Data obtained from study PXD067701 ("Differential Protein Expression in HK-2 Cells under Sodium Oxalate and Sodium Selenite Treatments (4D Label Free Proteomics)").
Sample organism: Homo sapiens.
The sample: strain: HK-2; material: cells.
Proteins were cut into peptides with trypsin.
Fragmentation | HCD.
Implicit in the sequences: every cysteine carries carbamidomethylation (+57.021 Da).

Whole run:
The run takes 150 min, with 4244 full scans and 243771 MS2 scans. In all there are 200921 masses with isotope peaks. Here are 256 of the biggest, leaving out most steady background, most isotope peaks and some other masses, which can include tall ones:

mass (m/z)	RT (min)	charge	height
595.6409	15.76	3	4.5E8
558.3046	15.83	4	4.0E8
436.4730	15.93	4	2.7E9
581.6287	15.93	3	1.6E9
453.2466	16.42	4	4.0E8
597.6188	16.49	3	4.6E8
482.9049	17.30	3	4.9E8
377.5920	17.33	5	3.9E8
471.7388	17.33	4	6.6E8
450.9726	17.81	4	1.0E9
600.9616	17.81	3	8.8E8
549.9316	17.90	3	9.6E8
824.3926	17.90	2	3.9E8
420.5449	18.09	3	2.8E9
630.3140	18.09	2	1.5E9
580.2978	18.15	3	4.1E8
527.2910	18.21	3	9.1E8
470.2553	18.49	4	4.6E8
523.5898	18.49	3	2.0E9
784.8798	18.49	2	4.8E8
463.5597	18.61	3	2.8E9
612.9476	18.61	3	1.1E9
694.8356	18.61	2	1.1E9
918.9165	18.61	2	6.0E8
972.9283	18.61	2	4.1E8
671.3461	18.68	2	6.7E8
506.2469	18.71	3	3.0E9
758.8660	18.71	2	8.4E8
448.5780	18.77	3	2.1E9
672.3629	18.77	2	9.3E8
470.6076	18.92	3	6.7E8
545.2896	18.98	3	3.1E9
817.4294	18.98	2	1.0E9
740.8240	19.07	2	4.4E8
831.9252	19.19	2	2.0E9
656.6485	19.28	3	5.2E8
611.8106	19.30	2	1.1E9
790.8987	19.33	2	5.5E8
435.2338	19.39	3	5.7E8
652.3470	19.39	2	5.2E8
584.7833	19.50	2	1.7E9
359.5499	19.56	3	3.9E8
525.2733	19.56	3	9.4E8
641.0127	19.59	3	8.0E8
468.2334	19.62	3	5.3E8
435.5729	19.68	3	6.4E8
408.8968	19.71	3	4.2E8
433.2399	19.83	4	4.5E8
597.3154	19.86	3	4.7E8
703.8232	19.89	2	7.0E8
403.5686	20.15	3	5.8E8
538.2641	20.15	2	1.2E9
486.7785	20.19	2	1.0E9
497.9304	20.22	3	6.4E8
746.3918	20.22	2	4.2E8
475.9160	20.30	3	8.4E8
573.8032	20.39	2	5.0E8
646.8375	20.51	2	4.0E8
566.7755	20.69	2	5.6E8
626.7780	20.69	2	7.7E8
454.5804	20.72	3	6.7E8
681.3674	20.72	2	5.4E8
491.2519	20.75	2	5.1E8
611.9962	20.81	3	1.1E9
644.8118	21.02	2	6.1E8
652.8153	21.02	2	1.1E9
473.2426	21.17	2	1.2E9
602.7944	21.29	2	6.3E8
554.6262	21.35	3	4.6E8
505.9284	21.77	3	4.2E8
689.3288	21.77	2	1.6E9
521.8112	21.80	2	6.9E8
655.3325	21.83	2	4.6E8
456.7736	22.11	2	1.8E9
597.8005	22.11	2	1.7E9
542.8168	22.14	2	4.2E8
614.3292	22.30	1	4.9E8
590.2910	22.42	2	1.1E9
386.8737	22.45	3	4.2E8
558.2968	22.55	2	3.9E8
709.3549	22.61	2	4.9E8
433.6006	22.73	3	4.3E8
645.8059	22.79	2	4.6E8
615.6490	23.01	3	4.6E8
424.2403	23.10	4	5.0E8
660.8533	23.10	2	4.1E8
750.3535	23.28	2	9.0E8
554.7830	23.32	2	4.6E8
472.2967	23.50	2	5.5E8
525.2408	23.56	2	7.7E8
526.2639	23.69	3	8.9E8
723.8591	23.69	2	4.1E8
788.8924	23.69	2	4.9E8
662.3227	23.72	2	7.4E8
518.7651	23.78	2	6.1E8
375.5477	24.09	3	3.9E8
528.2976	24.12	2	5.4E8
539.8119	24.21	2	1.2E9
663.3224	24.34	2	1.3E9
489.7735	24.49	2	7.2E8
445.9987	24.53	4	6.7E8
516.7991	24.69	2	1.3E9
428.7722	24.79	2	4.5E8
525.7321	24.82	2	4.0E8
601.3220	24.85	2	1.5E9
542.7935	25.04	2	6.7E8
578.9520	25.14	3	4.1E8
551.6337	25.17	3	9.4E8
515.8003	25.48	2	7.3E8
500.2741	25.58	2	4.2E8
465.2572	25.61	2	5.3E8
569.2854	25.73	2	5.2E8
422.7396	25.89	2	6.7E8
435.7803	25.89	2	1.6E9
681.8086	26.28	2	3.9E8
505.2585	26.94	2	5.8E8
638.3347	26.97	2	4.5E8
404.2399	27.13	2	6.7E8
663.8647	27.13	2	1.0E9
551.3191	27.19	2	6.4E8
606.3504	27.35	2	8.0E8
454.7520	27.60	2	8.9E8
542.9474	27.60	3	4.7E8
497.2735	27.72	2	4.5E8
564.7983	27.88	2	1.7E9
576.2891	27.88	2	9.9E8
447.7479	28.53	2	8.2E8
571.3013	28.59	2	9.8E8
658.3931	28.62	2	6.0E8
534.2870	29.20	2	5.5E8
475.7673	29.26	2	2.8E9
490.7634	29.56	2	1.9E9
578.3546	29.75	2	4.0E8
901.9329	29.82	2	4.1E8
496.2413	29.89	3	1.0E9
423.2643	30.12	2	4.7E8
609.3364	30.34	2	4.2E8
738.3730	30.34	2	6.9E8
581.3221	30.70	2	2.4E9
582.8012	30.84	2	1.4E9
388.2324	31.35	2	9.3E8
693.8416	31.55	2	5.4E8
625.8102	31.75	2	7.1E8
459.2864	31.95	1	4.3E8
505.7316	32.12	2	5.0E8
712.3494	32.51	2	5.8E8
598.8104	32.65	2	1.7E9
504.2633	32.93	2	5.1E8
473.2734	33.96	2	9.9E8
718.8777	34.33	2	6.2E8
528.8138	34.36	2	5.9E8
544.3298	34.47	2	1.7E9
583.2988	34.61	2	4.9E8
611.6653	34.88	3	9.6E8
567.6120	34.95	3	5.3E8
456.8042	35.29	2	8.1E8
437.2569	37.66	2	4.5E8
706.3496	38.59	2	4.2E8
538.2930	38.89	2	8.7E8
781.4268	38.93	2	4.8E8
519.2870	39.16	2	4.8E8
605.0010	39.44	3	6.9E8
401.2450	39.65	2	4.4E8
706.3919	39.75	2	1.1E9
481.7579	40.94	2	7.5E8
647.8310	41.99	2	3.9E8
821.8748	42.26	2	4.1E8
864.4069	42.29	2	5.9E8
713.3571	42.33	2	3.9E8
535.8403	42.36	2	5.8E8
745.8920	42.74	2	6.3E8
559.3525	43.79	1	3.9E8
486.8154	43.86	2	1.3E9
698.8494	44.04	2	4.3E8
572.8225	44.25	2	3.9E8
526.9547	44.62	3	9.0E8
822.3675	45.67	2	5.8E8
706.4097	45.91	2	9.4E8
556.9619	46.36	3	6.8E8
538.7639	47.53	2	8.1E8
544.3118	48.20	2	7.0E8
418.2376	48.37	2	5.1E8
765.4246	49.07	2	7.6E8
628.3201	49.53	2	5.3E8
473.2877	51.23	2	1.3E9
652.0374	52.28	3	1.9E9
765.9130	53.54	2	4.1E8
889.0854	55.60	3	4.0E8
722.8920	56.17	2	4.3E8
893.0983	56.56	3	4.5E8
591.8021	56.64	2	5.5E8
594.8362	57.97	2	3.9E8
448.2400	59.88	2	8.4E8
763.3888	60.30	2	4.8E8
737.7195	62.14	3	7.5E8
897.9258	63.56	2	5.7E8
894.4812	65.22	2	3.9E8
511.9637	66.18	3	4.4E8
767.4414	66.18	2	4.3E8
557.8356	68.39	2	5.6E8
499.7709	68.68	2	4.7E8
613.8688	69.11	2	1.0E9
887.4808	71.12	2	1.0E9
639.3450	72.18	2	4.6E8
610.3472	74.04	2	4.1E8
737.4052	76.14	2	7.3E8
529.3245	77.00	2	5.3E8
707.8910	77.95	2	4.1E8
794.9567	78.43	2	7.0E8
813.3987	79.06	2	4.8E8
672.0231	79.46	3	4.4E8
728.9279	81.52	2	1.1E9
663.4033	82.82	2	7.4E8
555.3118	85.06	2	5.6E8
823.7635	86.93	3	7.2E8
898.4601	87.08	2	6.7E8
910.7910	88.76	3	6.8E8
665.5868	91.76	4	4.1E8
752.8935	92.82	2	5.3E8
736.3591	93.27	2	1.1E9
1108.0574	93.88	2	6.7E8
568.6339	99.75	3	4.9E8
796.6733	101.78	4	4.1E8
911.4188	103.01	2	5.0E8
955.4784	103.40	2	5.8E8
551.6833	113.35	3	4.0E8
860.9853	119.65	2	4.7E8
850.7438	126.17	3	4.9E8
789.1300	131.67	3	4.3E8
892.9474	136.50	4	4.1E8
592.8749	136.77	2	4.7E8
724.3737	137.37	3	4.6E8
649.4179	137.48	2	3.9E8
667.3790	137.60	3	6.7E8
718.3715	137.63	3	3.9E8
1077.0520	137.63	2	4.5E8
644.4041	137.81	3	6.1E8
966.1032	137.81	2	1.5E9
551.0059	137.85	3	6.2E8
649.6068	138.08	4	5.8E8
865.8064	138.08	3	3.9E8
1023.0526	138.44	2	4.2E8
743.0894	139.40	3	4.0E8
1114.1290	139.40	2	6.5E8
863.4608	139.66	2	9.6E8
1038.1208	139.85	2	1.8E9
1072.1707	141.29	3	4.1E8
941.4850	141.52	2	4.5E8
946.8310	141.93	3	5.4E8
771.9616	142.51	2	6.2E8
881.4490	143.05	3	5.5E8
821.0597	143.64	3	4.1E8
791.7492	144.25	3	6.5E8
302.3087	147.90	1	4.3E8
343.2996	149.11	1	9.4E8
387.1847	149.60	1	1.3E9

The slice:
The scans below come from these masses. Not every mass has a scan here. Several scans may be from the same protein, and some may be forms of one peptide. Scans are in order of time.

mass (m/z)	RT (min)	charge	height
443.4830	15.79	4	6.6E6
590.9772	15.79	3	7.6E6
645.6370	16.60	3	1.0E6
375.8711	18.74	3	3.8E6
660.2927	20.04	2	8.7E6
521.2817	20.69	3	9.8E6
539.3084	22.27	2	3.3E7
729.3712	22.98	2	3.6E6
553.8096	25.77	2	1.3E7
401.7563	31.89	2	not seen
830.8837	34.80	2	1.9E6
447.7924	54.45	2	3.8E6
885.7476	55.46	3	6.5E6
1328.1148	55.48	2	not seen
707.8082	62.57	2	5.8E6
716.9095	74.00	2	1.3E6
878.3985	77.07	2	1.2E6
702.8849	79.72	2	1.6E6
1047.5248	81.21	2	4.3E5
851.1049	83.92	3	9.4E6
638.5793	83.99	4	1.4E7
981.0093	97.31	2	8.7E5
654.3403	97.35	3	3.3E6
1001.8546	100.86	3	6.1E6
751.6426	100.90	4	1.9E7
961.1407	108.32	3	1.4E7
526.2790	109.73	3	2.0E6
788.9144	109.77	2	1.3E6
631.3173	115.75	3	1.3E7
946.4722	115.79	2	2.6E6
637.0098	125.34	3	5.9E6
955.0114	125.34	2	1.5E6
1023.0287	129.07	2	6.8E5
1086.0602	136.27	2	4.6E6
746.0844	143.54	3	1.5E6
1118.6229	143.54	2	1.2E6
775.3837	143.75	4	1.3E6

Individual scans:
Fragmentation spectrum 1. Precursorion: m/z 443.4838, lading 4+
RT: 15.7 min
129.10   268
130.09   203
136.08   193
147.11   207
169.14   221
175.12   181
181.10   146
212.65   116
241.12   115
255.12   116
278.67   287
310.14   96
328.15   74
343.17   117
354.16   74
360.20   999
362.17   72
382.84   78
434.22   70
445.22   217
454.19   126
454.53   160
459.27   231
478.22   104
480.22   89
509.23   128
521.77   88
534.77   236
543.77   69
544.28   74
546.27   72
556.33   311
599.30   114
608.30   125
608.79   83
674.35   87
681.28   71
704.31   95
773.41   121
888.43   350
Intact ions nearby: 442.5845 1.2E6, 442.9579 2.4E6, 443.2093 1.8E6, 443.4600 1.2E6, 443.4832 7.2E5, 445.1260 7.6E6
Ions assigned: y1 at 175.12; y6++ at 278.67; int(PTE-H2O) at 310.14; int(PTE) at 328.15; y4-NH3 at 343.17; y4 at 360.20; y5 at 459.27; int(HQVD) at 480.22; b10-H2O++ at 534.77; b10++ at 543.77; y6 at 556.33; b11-H2O++ at 599.30; b11++ at 608.30; b6 at 674.35; b7 at 773.41; b8 at 888.43
Possible peptides:
  IASHHQVDPTEPVGGAR, confident
Source protein: Retrotransposon-derived protein PEG10 (PEG10, Q86TG7)

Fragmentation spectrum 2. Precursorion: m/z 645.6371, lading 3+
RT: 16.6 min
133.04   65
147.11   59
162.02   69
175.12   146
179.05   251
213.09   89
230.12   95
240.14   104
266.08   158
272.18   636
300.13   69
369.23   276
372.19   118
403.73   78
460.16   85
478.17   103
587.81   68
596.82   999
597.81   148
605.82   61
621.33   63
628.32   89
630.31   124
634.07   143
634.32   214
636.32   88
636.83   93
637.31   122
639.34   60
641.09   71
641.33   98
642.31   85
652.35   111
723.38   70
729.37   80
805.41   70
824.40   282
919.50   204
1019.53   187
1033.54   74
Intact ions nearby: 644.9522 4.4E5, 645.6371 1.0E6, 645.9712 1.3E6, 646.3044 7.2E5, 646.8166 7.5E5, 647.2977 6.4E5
Ions assigned: C(cam) immonium at 133.04; y1 at 179.05; y2 at 266.08; y4-H2O at 460.16; y4 at 478.17; b11++ at 630.31; b13++ at 729.37
Possible peptides:
  IQHSITAQDHQPTPDSC, probable
Source protein: Nuclear transport factor 2 (NUTF2, P61970)

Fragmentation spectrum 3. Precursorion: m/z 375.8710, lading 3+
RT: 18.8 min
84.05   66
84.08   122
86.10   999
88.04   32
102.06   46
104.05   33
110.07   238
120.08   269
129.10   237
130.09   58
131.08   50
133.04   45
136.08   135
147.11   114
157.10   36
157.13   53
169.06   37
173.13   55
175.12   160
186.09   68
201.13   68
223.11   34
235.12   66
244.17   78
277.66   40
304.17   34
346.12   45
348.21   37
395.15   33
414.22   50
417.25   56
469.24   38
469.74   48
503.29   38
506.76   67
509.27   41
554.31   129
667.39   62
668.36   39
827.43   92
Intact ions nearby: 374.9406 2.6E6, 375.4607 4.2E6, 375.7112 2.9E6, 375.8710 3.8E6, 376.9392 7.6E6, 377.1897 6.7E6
Ions assigned: E-H2O immonium at 84.05; L/I immonium at 86.10; E immonium at 102.06; H immonium at 110.07; C(cam) immonium at 133.04; y1 at 175.12; int(GQ) at 186.09; y4++ at 277.66; y2 at 304.17; int(GQC) at 346.12; y6++ at 414.22; y3 at 417.25; y7-H2O++ at 469.24; y7-NH3++ at 469.74; y8++ at 506.76; y4 at 554.31; y5 at 667.39; y6 at 827.43
Possible peptides:
  IGQCIHIER, confident
Source protein: Retrotransposon-derived protein PEG10 (PEG10, Q86TG7)

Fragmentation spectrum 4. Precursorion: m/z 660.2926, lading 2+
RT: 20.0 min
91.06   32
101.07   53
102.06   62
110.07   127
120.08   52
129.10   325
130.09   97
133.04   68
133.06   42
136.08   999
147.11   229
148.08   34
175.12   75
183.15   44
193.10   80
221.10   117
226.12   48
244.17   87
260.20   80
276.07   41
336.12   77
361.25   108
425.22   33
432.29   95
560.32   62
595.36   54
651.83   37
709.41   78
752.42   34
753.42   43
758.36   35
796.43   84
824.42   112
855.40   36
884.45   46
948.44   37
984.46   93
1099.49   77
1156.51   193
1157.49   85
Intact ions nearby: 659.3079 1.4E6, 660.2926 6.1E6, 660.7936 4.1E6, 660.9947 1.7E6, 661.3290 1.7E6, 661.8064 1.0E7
Ions assigned: y1-H2O at 129.10; y1-NH3 at 130.09; C(cam) immonium at 133.04; Y immonium at 136.08; y1 at 147.11; a2 at 193.10; b2 at 221.10; y2 at 260.20; int(DC) at 276.07; b3 at 336.12; y3 at 361.25; y4 at 432.29; y5 at 595.36; y6 at 709.41; y7 at 824.42; y8 at 984.46; y9 at 1099.49; y10 at 1156.51
Possible peptides:
  YGDCDNYATLK, confident
Source protein: U5 small nuclear ribonucleoprotein 40 kDa protein (SNRNP40, Q96DI7)

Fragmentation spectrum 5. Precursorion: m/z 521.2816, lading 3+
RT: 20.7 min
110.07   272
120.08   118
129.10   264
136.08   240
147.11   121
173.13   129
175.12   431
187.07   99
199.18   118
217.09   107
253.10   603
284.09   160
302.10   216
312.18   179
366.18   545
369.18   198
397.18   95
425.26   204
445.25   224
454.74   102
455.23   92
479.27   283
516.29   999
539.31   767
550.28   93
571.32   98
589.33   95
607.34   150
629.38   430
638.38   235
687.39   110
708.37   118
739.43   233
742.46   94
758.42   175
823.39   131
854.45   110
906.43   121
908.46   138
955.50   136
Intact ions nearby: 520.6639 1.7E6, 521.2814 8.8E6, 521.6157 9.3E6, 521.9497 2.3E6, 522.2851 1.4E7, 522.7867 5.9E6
Ions assigned: H immonium at 110.07; y1 at 175.12; int(TD) at 217.09; b2 at 253.10; y2 at 312.18; b3 at 366.18; y3 at 425.26; b4 at 479.27; y4 at 539.31; b5 at 607.34; y5 at 638.38; b6 at 708.37; y6 at 739.43; b7 at 823.39; y7 at 854.45; b8-H2O at 906.43; y8 at 955.50
Possible peptides:
  DHLIQTDTVNLHR, confident
Source protein: Ras-related protein Rab-9A (RAB9A, P51151)

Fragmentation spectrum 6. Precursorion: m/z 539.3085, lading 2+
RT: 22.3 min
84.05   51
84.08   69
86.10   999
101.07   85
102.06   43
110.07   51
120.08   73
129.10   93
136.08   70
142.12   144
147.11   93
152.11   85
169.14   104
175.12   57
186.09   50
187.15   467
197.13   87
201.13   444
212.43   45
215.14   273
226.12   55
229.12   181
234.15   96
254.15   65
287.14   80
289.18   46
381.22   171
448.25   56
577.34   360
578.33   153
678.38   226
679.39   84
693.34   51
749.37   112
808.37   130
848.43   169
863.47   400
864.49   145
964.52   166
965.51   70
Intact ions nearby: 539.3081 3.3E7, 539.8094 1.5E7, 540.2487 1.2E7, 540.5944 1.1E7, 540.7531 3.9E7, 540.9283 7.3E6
Ions assigned: Q-NH3 immonium at 84.05; K-NH3 immonium at 84.08; L/I immonium at 86.10; Q immonium at 101.07; F immonium at 120.08; y1-H2O at 129.10; y1 at 147.11; int(GQ) at 186.09; a2 at 187.15; b2-H2O at 197.13; b2 at 215.14; y2 at 234.15; b3-H2O at 254.15; int(TGQ) at 287.14; y3 at 381.22; y5 at 577.34; b7-H2O at 679.39; y8 at 863.47; y9 at 964.52
Possible peptides:
  LTGQTPVFSK, confident
Source protein: Large ribosomal subunit protein uL5 (RPL11, P62913)

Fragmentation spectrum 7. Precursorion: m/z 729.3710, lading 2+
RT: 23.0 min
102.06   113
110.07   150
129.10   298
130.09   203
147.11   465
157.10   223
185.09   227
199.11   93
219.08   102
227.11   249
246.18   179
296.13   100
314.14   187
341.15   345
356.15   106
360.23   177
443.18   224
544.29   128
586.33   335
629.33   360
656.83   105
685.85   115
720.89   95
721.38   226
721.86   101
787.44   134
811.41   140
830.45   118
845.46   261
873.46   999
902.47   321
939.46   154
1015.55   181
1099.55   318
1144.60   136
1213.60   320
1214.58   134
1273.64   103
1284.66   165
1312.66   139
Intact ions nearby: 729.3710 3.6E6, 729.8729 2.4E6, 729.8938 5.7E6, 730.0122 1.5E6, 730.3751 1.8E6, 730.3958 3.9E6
Ions assigned: E immonium at 102.06; y1-H2O at 129.10; y1-NH3 at 130.09; y1 at 147.11; a2 at 157.10; b2 at 185.09; b3-H2O at 296.13; b3 at 314.14; int(PEE) at 356.15; b4 at 443.18; y12++ at 685.85; y7 at 787.44; y8 at 902.47; y9 at 1015.55; y10 at 1144.60; y11 at 1273.64
Possible peptides:
  SPEEIDAQLQAEK, confident
Source protein: 28 kDa heat- and acid-stable phosphoprotein (PDAP1, Q13442)

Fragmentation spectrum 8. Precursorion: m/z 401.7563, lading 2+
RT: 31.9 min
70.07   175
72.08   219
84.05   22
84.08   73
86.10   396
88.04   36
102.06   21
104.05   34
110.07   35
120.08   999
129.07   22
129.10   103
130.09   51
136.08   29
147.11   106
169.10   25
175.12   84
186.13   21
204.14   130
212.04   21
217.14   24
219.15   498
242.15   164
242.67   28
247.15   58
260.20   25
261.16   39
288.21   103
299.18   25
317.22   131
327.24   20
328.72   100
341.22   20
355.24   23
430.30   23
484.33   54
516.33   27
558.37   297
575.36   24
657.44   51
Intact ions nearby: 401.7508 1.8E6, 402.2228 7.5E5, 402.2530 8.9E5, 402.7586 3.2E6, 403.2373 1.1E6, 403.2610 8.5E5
Ions assigned: none
Possible peptides: no confident match

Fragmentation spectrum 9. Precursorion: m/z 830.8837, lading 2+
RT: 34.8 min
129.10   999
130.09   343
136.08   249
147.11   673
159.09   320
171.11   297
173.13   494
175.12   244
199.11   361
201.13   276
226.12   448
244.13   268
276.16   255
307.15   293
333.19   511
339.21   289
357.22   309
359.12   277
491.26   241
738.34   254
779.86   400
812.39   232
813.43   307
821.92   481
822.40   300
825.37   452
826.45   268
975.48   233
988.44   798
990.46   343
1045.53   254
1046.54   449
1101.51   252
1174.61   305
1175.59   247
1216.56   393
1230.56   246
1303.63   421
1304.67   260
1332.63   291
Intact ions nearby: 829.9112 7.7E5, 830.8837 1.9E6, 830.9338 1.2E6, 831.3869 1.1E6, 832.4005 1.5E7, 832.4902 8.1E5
Ions assigned: y1-H2O at 129.10; y1-NH3 at 130.09; y1 at 147.11; y2 at 307.15
Possible peptides:
  DTCHELDELQLCK, possible
Source protein: Zinc finger MYND domain-containing protein 11 (ZMYND11, Q15326), if the peptide is right

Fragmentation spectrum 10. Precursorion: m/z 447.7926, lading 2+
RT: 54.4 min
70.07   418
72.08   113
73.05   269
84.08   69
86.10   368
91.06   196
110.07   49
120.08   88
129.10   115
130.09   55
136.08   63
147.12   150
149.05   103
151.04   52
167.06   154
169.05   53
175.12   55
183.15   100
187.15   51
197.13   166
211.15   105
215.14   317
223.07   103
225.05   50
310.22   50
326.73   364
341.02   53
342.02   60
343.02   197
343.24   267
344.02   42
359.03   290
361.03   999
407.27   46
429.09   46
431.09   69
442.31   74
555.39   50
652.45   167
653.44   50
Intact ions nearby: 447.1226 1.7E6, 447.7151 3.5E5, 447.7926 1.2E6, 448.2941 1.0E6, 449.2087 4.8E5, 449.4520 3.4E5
Ions assigned: P immonium at 70.07; V immonium at 72.08; K-NH3 immonium at 84.08; L/I immonium at 86.10; y1-H2O at 129.10; y1-NH3 at 130.09; y1 at 147.12; a2 at 215.14; int(PLV) at 310.22; y6++ at 326.73; y3 at 343.24; y4 at 442.31; y5 at 555.39; y6 at 652.45
Possible peptides:
  ELPLVPVK, confident
Source protein: U5 small nuclear ribonucleoprotein 40 kDa protein (SNRNP40, Q96DI7)

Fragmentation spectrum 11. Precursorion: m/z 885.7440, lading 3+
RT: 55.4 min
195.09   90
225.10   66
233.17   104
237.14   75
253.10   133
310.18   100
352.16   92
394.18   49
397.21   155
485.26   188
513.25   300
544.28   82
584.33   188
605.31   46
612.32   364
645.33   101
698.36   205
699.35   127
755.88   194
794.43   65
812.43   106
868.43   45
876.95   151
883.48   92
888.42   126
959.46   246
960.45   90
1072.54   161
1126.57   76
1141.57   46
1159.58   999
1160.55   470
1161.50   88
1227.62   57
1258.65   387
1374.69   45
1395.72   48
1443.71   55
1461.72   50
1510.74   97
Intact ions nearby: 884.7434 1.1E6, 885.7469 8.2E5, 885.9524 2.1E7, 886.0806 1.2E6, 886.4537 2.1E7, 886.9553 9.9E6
Ions assigned: b2 at 195.09; y8 at 868.43
Possible peptides:
  GHSGAVMELHYNTDGSMLFSASTDK, possible
Source protein: U5 small nuclear ribonucleoprotein 40 kDa protein (SNRNP40, Q96DI7), if the peptide is right

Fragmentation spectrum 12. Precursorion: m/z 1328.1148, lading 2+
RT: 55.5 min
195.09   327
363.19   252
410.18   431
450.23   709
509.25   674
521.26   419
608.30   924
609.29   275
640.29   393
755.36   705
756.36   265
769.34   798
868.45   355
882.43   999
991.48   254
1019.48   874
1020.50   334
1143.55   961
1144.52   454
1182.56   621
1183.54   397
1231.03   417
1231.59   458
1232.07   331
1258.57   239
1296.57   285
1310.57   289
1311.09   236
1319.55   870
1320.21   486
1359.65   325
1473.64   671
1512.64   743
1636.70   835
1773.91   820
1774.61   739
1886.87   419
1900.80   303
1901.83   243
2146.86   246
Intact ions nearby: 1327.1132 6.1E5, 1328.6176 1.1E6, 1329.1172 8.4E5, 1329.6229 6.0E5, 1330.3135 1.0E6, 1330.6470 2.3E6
Ions assigned: b2 at 195.09; y3 at 363.19; b5 at 410.18; y4 at 450.23; b6 at 509.25; y5 at 521.26; y6 at 608.30; b7 at 640.29; y7 at 755.36; b8 at 769.34; y8 at 868.45; b9 at 882.43; a10 at 991.48; b10 at 1019.48; y11 at 1143.55; b11 at 1182.56; y12 at 1258.57; b12 at 1296.57; y13 at 1359.65; y14 at 1473.64; b14 at 1512.64; y15 at 1636.70; y17 at 1886.87
Possible peptides:
  GHSGAVMELHYNTDGSMLFSASTDK, confident
Source protein: U5 small nuclear ribonucleoprotein 40 kDa protein (SNRNP40, Q96DI7)

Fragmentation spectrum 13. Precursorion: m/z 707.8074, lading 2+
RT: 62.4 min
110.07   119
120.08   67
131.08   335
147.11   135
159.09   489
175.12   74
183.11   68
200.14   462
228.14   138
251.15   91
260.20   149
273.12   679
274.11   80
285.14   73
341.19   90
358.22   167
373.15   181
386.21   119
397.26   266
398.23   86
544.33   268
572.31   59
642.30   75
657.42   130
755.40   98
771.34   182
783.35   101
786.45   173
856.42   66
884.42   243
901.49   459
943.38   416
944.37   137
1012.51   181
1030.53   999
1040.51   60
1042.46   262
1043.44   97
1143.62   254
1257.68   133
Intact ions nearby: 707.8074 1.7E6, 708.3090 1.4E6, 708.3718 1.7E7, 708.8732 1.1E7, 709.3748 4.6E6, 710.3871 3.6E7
Ions assigned: F immonium at 120.08; W immonium at 159.09; y1 at 175.12; b3 at 373.15; y6 at 783.35; y7 at 943.38; b8-H2O at 944.37; y8 at 1042.46
Possible peptides:
  DAWVCTNDMFR, likely
Source protein: Nuclear transport factor 2 (NUTF2, P61970), if the peptide is right

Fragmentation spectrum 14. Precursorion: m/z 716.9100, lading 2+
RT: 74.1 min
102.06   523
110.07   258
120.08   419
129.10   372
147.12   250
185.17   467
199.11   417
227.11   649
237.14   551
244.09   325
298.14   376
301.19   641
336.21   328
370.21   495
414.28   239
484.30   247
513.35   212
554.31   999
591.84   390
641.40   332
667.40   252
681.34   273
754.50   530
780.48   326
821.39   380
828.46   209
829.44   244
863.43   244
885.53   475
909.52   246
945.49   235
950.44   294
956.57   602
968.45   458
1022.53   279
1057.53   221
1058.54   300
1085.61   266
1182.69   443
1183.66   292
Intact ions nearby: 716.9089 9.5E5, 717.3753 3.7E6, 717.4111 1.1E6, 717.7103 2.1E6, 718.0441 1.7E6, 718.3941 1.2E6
Ions assigned: E immonium at 102.06; y6 at 554.31; y8 at 780.48; y9 at 909.52
Possible peptides:
  AGGAGPLELLPGGPAR, possible
  NVRSKVGSTENIK selected as M+1, unlikely
Source protein: CCAAT/enhancer-binding protein delta (CEBPD, P49716), if the peptide is right

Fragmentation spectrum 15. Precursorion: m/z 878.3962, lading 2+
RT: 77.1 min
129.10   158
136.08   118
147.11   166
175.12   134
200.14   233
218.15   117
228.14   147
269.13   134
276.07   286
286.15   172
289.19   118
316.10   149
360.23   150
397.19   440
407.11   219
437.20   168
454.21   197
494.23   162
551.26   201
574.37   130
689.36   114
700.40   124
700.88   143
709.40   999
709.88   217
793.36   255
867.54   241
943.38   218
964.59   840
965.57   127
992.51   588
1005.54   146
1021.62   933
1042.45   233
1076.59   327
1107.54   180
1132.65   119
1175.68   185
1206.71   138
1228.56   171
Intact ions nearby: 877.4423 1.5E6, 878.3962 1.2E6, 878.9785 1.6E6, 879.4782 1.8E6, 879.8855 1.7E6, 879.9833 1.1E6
Ions assigned: y1 at 175.12; a2 at 200.14; b2 at 228.14; y7 at 943.38; y8 at 1042.45
Possible peptides:
  NINDAWVCTNDMFR, probable
Source protein: Nuclear transport factor 2 (NUTF2, P61970)

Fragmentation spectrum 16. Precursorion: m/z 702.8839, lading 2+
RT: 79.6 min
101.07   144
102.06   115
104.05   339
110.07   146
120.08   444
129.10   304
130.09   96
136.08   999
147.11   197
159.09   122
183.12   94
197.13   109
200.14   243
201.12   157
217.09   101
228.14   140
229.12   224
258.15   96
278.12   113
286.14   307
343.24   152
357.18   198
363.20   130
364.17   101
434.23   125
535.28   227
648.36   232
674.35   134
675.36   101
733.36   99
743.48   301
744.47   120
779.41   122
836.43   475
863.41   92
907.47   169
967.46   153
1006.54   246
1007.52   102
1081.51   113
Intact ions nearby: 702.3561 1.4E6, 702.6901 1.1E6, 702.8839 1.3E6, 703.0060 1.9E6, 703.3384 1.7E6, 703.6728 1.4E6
Ions assigned: E immonium at 102.06; y1-H2O at 129.10; y1-NH3 at 130.09; y1 at 147.11; a3 at 258.15; b3 at 286.14; y3 at 364.17; y8 at 907.47; y9 at 1006.54
Possible peptides:
  DGLIVETLTVGCK, probable
Source protein: Zinc finger MYND domain-containing protein 11 (ZMYND11, Q15326)

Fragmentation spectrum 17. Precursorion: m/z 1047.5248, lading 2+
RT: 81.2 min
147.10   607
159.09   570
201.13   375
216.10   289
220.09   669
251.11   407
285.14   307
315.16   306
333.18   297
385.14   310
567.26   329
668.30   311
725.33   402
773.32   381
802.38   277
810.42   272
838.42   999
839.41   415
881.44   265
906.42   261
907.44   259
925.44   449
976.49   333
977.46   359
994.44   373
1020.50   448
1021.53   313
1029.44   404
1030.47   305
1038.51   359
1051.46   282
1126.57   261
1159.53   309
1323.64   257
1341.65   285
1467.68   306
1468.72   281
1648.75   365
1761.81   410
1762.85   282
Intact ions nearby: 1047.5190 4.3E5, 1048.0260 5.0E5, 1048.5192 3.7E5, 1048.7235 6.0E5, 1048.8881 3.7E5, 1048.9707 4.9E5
Ions assigned: int(VT) at 201.13; y2 at 220.09; y3-H2O at 315.16; y3 at 333.18; b6 at 567.26; b7 at 668.30; b8 at 725.33; b9 at 838.42; b18++ at 881.44; b10-H2O at 907.44; b10 at 925.44; b11-H2O at 1020.50; b11 at 1038.51; b14-H2O at 1323.64; b14 at 1341.65; b16-H2O at 1467.68; b17 at 1648.75; b18 at 1761.81
Possible peptides:
  GHADSVTGLSLSSEGSYLLSN, probable
Source protein: U5 small nuclear ribonucleoprotein 40 kDa protein (SNRNP40, Q96DI7)

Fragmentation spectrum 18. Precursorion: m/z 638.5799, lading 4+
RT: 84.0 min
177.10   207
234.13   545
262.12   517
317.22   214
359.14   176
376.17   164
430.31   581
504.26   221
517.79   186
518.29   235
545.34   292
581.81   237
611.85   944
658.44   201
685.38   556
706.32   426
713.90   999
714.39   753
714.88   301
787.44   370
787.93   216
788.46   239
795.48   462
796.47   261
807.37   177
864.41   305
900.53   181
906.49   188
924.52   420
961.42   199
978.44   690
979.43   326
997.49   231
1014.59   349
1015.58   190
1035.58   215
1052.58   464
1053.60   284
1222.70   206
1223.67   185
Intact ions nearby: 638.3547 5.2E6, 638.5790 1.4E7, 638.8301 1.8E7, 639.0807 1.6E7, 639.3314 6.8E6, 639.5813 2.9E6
Ions assigned: int(NF-CO) at 234.13; int(NF) at 262.12; y3 at 317.22; int(NNF) at 376.17; y4 at 430.31; b4 at 504.26; y9-H2O++ at 517.79; y9-NH3++ at 518.29; y5 at 545.34; y11++ at 611.85; y12++ at 685.38; b6 at 706.32; y13++ at 713.90; y14++ at 787.44; y7 at 795.48; b7 at 807.37; b8 at 864.41; y8 at 924.52; b9-NH3 at 961.42; b9 at 978.44; y9 at 1052.58; y11 at 1222.70
Possible peptides:
  KNNFSDTGNFGFGIQEHIDLGIK, confident
Source protein: Large ribosomal subunit protein uL5 (RPL11, P62913)

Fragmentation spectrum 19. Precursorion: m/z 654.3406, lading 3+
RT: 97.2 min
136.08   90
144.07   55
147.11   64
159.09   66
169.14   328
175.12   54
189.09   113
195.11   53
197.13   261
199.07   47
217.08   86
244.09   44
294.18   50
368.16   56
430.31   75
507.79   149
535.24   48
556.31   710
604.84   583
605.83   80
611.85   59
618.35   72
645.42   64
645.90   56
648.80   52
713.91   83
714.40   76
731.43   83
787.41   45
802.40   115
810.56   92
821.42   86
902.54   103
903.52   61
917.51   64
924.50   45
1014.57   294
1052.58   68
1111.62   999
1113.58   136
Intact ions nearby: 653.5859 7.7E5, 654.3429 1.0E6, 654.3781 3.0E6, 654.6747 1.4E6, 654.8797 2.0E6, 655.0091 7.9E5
Compared with scan 18, this peptide measures about 590.29 Da lighter. The peaks in common include that scan's y4, y9, y11++ and y13++. Moved by the same mass: scan 18's b7 to 217.08 (b2 here).
Ions assigned: y1 at 147.11; a2 at 189.09; b2-H2O at 199.07; b2 at 217.08; y4 at 430.31; y11++ at 611.85; y13++ at 713.91; y14++ at 787.41; y9 at 1052.58
Possible peptides:
  DTGNFGFGIQEHIDLGIK, probable
Source protein: Large ribosomal subunit protein uL5 (RPL11, P62913)

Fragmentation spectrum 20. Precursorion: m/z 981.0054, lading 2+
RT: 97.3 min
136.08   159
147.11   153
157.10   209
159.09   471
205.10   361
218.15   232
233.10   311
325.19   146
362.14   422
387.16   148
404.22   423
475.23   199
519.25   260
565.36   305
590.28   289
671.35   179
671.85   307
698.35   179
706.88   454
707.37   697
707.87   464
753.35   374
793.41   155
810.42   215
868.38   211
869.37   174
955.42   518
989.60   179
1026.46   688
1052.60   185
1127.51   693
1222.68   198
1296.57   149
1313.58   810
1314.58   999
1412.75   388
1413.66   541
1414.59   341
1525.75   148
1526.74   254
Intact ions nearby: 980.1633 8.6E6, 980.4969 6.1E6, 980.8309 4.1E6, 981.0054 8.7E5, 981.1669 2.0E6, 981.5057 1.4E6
Ions assigned: y1 at 147.11; y11 at 1222.68
Possible peptides:
  DTGNFGFGIQEHIDLGIK, possible
Source protein: Large ribosomal subunit protein uL5 (RPL11, P62913), if the peptide is right

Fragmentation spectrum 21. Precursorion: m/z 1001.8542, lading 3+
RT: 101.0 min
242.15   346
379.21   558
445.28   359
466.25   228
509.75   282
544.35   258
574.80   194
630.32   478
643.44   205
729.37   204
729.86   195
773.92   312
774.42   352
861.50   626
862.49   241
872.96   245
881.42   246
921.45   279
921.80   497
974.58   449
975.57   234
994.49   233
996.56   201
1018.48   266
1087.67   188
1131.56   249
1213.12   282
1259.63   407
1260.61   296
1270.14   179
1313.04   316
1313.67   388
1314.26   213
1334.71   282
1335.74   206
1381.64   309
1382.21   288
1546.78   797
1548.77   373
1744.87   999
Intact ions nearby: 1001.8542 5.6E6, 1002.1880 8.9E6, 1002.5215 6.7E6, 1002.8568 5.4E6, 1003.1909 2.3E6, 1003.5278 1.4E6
Relative to scan 2, the neutral mass is about 1068.65 Da heavier. The peaks in common include scan 2's b11++ and b13++. Moved by the same mass: scan 2's y2 to 1334.71 (y12 here).
Ions assigned: b2 at 242.15; b3 at 379.21; y4 at 445.28; b4 at 466.25; y5 at 544.35; b11++ at 630.32; b13++ at 729.37; y14++ at 773.92; y14++ iso1 at 774.42; y8 at 861.50; y16++ at 872.96; y9 at 974.58; b9 at 994.49; y10 at 1087.67; b10 at 1131.56; y22++ at 1213.12; b11 at 1259.63; y12 at 1334.71
Possible peptides:
  IQHSITAQDHQPTPDSCIISMVVGQLK, confident
Source protein: Nuclear transport factor 2 (NUTF2, P61970)

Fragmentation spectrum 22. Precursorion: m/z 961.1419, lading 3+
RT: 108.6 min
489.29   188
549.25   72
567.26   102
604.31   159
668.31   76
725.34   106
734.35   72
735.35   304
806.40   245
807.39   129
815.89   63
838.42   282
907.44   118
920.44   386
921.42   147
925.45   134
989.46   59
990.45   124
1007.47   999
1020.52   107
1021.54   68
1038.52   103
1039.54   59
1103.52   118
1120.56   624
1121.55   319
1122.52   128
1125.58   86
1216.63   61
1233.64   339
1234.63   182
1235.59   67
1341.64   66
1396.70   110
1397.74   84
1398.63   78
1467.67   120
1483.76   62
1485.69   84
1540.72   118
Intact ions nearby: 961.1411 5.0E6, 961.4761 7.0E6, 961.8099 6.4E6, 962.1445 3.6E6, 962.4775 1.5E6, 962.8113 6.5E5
Relative to scan 17, the neutral mass is about 787.37 Da heavier. Recurring here: scan 17's b6, b7, b8, b9, b10, b11 and b14. Shifted by that mass: that scan's y2 to 1007.47 (y9 here), y3 to 1120.56 (y10 here).
Ions assigned: y4 at 489.29; b6-H2O at 549.25; b6 at 567.26; y5 at 604.31; b7 at 668.31; b8 at 725.34; b16-H2O++ at 734.35; y6 at 735.35; y7 at 806.40; b17-H2O++ at 815.89; b9 at 838.42; b10-H2O at 907.44; y8 at 920.44; b10 at 925.45; y9-H2O at 989.46; y9-NH3 at 990.45; y9 at 1007.47; b11-H2O at 1020.52; b11 at 1038.52; y10-NH3 at 1103.52; y10 at 1120.56; b12 at 1125.58; y11-NH3 at 1216.63; y11 at 1233.64; b14 at 1341.64; y12 at 1396.70; b16-H2O at 1467.67; y13 at 1483.76; b16 at 1485.69
Possible peptides:
  GHADSVTGLSLSSEGSYLLSNAMDNTVR, confident
Source protein: U5 small nuclear ribonucleoprotein 40 kDa protein (SNRNP40, Q96DI7)

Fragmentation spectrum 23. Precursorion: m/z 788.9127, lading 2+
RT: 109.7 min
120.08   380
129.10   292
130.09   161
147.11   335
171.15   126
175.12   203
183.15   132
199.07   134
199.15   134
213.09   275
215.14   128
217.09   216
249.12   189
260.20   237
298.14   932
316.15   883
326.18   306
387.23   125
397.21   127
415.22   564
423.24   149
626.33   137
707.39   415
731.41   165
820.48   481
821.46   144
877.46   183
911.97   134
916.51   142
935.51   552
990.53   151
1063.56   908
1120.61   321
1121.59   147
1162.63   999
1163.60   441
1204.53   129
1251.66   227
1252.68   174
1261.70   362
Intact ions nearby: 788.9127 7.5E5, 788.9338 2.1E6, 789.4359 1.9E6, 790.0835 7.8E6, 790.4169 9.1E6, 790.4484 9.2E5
Ions assigned: F immonium at 120.08; y1-H2O at 129.10; y1-NH3 at 130.09; y1 at 147.11; b2 at 213.09; y2 at 260.20; b3 at 326.18; y10++ at 626.33; y12++ at 731.41; y7 at 916.51; y8 at 1063.56; y9 at 1120.61; b10 at 1204.53; y10 at 1251.66
Possible peptides:
  DPIMGFHQMFLLK, confident
Source protein: Nuclear transport factor 2 (NUTF2, P61970)

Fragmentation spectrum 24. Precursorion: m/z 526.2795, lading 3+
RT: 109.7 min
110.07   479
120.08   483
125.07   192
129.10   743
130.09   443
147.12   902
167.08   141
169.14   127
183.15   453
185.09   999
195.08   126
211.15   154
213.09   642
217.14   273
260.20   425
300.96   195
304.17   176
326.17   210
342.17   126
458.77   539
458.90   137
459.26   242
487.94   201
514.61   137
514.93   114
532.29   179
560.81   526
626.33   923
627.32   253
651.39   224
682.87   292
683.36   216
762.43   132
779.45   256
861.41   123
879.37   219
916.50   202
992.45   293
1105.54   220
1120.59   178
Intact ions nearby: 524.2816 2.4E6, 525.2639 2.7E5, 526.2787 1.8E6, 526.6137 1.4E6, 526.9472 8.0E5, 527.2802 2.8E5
Same neutral mass as scan 23, in a different charge state and at about the same time. The peaks in common include that scan's b2, b3, y1, y2, y7, y9 and y10++.
Ions assigned: H immonium at 110.07; F immonium at 120.08; y1-H2O at 129.10; y1-NH3 at 130.09; y1 at 147.12; a2 at 185.09; b2-H2O at 195.08; b2 at 213.09; y2 at 260.20; b3 at 326.17; y7++ at 458.77; y8++ at 532.29; y9++ at 560.81; y10++ at 626.33; y5 at 651.39; y11++ at 682.87; y6-NH3 at 762.43; y6 at 779.45; y7 at 916.50; y9 at 1120.59
Possible peptides:
  DPIMGFHQMFLLK, confident
Source protein: Nuclear transport factor 2 (NUTF2, P61970)

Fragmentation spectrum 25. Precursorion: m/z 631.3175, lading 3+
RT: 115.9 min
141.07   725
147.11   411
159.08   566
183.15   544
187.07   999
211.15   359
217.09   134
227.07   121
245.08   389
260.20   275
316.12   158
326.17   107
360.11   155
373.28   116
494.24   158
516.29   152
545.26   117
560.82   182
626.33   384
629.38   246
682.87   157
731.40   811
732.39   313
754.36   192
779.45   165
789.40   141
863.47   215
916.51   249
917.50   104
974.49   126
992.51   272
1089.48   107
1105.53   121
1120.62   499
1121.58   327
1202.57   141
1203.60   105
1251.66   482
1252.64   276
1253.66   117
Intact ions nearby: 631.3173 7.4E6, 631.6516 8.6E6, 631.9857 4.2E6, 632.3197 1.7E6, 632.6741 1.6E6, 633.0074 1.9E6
Against scan 24, this peptide measures about 315.11 Da heavier. Shared peaks include that scan's y1, y2, y6, y7, y9++, y10++ and y11++.
Ions assigned: y1 at 147.11; a2 at 159.08; b2 at 187.07; y2 at 260.20; b3 at 316.12; int(DPI) at 326.17; int(DED) at 360.11; y3 at 373.28; y9++ at 560.82; y10++ at 626.33; y11++ at 682.87; y12++ at 731.40; y6 at 779.45; y7 at 916.51; y9 at 1120.62; y10 at 1251.66
Possible peptides:
  ADEDPIMGFHQMFLLK, confident
Source protein: Nuclear transport factor 2 (NUTF2, P61970)

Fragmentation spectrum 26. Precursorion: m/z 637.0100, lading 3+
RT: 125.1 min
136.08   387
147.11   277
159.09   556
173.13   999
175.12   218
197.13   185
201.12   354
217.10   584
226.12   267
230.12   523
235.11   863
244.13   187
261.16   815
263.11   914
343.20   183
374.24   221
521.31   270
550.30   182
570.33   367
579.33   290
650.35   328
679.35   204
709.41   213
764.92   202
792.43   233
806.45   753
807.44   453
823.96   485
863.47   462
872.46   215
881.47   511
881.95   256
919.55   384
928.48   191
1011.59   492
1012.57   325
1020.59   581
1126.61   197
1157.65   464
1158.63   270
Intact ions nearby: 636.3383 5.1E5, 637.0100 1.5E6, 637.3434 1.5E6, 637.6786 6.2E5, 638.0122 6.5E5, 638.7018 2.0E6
Ions assigned: int(TQ) at 230.12; a2 at 235.11; y2-NH3 at 244.13; y2 at 261.16; b2 at 263.11; y3 at 374.24; y4 at 521.31; y10-H2O++ at 570.33; y10++ at 579.33; y5 at 650.35; y12++ at 709.41; y13-NH3++ at 764.92; y7 at 806.45; y14++ at 823.96; y15-H2O++ at 872.46; y15++ at 881.47; b15++ at 881.95; y8 at 919.55; y9 at 1020.59; y10 at 1157.65
Possible peptides:
  FDTQLFHTIGVEFLNK, confident
Source protein: Ras-related protein Rab-9A (RAB9A, P51151)

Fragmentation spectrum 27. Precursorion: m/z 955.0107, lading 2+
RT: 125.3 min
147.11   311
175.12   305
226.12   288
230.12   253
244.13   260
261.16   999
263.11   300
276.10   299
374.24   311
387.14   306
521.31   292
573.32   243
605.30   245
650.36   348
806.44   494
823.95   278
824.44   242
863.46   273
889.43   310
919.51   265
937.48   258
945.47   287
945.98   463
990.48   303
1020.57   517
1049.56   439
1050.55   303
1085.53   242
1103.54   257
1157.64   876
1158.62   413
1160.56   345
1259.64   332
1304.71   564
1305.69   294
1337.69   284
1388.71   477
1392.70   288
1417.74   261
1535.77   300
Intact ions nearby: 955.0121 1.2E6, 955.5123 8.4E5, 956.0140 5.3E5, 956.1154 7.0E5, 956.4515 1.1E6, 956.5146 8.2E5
Same neutral mass as scan 26, in a different charge state and at about the same time. Shared peaks include scan 26's y2, y3, y4, y5, y7, y9, y10 and y14++.
Ions assigned: y1 at 147.11; int(TQ) at 230.12; y2-NH3 at 244.13; y2 at 261.16; b2 at 263.11; y3 at 374.24; y4 at 521.31; b5 at 605.30; y5 at 650.36; y7 at 806.44; y14++ at 823.95; b7 at 889.43; p-H2O++ at 945.98; b8 at 990.48; y9 at 1020.57; b9-H2O at 1085.53; b9 at 1103.54; y10 at 1157.64; b10 at 1160.56; b11 at 1259.64; y11 at 1304.71; b12 at 1388.71; b13 at 1535.77
Possible peptides:
  FDTQLFHTIGVEFLNK, confident
Source protein: Ras-related protein Rab-9A (RAB9A, P51151)

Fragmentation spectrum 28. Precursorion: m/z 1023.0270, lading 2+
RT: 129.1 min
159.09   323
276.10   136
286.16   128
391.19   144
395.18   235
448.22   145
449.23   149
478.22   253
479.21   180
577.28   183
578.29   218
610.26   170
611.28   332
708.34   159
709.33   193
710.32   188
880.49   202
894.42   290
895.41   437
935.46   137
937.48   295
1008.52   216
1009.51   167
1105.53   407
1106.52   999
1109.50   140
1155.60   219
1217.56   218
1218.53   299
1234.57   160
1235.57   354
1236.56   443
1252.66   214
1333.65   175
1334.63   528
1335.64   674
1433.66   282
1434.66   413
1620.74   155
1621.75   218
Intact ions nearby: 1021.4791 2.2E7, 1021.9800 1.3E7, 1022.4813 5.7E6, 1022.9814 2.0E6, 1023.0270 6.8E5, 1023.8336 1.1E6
Ions assigned: y8 at 880.49; y9 at 1008.52; y10 at 1155.60; y11 at 1252.66
Possible peptides:
  SVDVFGSTPFQPFLTSTSK, possible
Source protein: BMP-2-inducible protein kinase (BMP2K, Q9NSY1), if the peptide is right

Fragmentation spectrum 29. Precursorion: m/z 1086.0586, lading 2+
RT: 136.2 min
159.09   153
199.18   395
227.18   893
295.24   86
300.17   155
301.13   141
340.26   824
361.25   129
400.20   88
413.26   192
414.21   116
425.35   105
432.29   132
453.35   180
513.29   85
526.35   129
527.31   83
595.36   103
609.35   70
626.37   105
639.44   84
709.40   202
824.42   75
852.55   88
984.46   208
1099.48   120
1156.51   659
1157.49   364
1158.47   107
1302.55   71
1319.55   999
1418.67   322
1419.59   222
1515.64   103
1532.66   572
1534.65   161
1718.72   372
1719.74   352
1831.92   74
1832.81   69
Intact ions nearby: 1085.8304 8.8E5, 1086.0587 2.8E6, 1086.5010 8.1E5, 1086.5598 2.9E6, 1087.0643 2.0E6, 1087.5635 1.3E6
Compared with scan 4, the neutral mass is about 851.53 Da heavier. Recurring here: scan 4's y3, y4, y5, y6, y7, y8, y9 and y10.
Ions assigned: W immonium at 159.09; a2 at 199.18; b2 at 227.18; int(LW) at 300.17; int(WN) at 301.13; b3 at 340.26; y3 at 361.25; int(WNV) at 400.20; int(LLW) at 413.26; a4 at 425.35; y4 at 432.29; b4 at 453.35; int(LWNV) at 513.29; int(ILLW) at 526.35; y5 at 595.36; y6 at 709.40; y7 at 824.42; b7 at 852.55; y8 at 984.46; y9 at 1099.48; y10 at 1156.51; y11-NH3 at 1302.55; y11 at 1319.55; y12 at 1418.67; y13-NH3 at 1515.64; y13 at 1532.66; y14 at 1718.72
Possible peptides:
  LILLWNVYGDCDNYATLK, confident
Source protein: U5 small nuclear ribonucleoprotein 40 kDa protein (SNRNP40, Q96DI7)

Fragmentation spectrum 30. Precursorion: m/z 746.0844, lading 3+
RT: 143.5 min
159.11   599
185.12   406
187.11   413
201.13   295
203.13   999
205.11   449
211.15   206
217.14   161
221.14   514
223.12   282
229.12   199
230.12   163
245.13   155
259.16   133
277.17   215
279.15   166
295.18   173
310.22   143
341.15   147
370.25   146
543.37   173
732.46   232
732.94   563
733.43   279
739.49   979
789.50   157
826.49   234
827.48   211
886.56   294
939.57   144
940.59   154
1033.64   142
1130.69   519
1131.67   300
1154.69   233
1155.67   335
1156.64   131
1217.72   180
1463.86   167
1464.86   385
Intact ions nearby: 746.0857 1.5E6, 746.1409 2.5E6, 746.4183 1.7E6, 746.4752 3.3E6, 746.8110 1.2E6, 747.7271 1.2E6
Ions assigned: a2 at 201.13; b2 at 229.12; y7++ at 370.25; y5 at 543.37; y7 at 739.49; y8 at 886.56; y9 at 1033.64; y10 at 1130.69; y11 at 1217.72
Possible peptides:
  EVLSFDVTQSPFFPVVLGVR, probable
Source protein: Retrotransposon-derived protein PEG10 (PEG10, Q86TG7)

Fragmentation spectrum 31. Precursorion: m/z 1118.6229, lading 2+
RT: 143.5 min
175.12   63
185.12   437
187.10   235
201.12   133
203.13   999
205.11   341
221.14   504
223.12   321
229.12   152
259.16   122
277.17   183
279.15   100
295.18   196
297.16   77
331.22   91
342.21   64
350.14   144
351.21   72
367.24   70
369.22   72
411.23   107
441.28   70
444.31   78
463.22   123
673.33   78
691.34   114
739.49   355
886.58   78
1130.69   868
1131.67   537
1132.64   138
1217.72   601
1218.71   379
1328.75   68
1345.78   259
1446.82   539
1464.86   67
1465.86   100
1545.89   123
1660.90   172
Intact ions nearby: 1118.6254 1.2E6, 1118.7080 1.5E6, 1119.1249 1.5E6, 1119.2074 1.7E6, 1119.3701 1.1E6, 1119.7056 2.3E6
Same neutral mass as scan 30, at another charge and at about the same time. The peaks in common include that scan's b2, y7, y10 and y11.
Ions assigned: y1 at 175.12; a2 at 201.12; b2 at 229.12; y3 at 331.22; b3 at 342.21; int(SFD) at 350.14; b4-H2O at 411.23; y4 at 444.31; int(LSFD) at 463.22; b6-H2O at 673.33; b6 at 691.34; y7 at 739.49; y10 at 1130.69; y11 at 1217.72; y12-NH3 at 1328.75; y12 at 1345.78; y13 at 1446.82; y14 at 1545.89
Possible peptides:
  EVLSFDVTQSPFFPVVLGVR, probable
Source protein: Retrotransposon-derived protein PEG10 (PEG10, Q86TG7)

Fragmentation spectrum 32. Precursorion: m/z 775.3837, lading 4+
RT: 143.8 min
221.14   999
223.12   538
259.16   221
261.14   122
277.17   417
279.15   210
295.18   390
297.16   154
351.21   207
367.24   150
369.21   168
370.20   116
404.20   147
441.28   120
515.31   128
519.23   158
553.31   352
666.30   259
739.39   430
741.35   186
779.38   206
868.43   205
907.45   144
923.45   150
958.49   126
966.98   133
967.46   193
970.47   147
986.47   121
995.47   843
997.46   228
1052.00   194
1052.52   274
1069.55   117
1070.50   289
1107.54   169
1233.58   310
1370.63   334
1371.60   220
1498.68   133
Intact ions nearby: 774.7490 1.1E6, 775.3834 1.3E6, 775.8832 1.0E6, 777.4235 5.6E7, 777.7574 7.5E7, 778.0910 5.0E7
Ions assigned: b6++ at 370.20; y3 at 404.20; y4 at 519.23; b5 at 553.31; y5 at 666.30; b6 at 739.39; y11-NH3++ at 741.35; y6 at 779.38; b7 at 868.43; y7 at 907.45; y14++ at 923.45; y15++ at 966.98; y16-H2O++ at 986.47; y16++ at 995.47; y17++ at 1052.00; y8 at 1070.50; y18-NH3++ at 1107.54; y9 at 1233.58; y10 at 1370.63; y11 at 1498.68
Possible peptides:
  (+42.01)-GDKPIWEQIGSSFIQHYYQLFDNDR, probable
Source protein: Nuclear transport factor 2 (NUTF2, P61970)

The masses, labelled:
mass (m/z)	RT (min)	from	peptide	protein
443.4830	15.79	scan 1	IASHHQVDPTEPVGGAR	PEG10
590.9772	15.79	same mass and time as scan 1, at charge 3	IASHHQVDPTEPVGGAR	PEG10
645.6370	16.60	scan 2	IQHSITAQDHQPTPDSC	NUTF2
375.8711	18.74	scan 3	IGQCIHIER	PEG10
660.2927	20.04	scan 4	YGDCDNYATLK	SNRNP40
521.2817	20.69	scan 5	DHLIQTDTVNLHR	RAB9A
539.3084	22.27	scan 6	LTGQTPVFSK	RPL11
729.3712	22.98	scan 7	SPEEIDAQLQAEK	PDAP1
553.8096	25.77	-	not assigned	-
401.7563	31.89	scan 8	not assigned	-
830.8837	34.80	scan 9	DTCHELDELQLCK (uncertain)	ZMYND11, if the peptide is right
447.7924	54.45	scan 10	ELPLVPVK	SNRNP40
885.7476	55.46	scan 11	GHSGAVMELHYNTDGSMLFSASTDK (uncertain)	SNRNP40, if the peptide is right
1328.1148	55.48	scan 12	GHSGAVMELHYNTDGSMLFSASTDK	SNRNP40
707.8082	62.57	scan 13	DAWVCTNDMFR (uncertain)	NUTF2, if the peptide is right
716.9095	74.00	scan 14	AGGAGPLELLPGGPAR (uncertain)	CEBPD, if the peptide is right
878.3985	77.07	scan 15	NINDAWVCTNDMFR	NUTF2
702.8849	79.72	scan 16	DGLIVETLTVGCK	ZMYND11
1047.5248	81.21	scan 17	GHADSVTGLSLSSEGSYLLSN	SNRNP40
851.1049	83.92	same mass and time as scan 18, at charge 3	KNNFSDTGNFGFGIQEHIDLGIK	RPL11
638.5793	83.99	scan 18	KNNFSDTGNFGFGIQEHIDLGIK	RPL11
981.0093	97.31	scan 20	DTGNFGFGIQEHIDLGIK (only a guess)	RPL11, if the peptide is right
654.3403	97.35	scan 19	DTGNFGFGIQEHIDLGIK	RPL11
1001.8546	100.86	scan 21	IQHSITAQDHQPTPDSCIISMVVGQLK	NUTF2
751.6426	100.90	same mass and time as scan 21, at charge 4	IQHSITAQDHQPTPDSCIISMVVGQLK	NUTF2
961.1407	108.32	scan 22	GHADSVTGLSLSSEGSYLLSNAMDNTVR	SNRNP40
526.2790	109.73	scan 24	DPIMGFHQMFLLK	NUTF2
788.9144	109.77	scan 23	DPIMGFHQMFLLK	NUTF2
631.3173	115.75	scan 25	ADEDPIMGFHQMFLLK	NUTF2
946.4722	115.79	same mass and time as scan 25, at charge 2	ADEDPIMGFHQMFLLK	NUTF2
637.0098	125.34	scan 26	FDTQLFHTIGVEFLNK	RAB9A
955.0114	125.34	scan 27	FDTQLFHTIGVEFLNK	RAB9A
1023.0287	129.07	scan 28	SVDVFGSTPFQPFLTSTSK (uncertain)	BMP2K, if the peptide is right
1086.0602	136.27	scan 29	LILLWNVYGDCDNYATLK	SNRNP40
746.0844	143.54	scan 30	EVLSFDVTQSPFFPVVLGVR	PEG10
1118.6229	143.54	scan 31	EVLSFDVTQSPFFPVVLGVR	PEG10
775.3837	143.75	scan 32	(+42.01)-GDKPIWEQIGSSFIQHYYQLFDNDR	NUTF2

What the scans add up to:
- Scans 1, 3, 30 and 31: 3 peptides of Retrotransposon-derived protein PEG10 (PEG10, Q86TG7). These scans cover residues 231-239, 262-278 and 428-447 of its 708 residues.
- Scans 2, 15, 21, 23, 24, 25 and 32: 6 peptides of Nuclear transport factor 2 (NUTF2, P61970). These scans cover residues 2-26 and 64-120 of its 127 residues. Scan 13 may belong here too.
- Scans 4, 10, 12, 17, 22 and 29: 6 peptides of U5 small nuclear ribonucleoprotein 40 kDa protein (SNRNP40, Q96DI7). These scans cover residues 11-18, 89-131 and 233-260 of its 357 residues. Scan 11 may belong here too.
- Scans 5, 26 and 27: 2 peptides of Ras-related protein Rab-9A (RAB9A, P51151). These scans cover residues 32-47 and 180-192 of its 201 residues.
- Scans 6, 18 and 19: 3 peptides of Large ribosomal subunit protein uL5 (RPL11, P62913). These scans cover residues 43-52 and 96-118 of its 178 residues. Scan 20 may belong here too.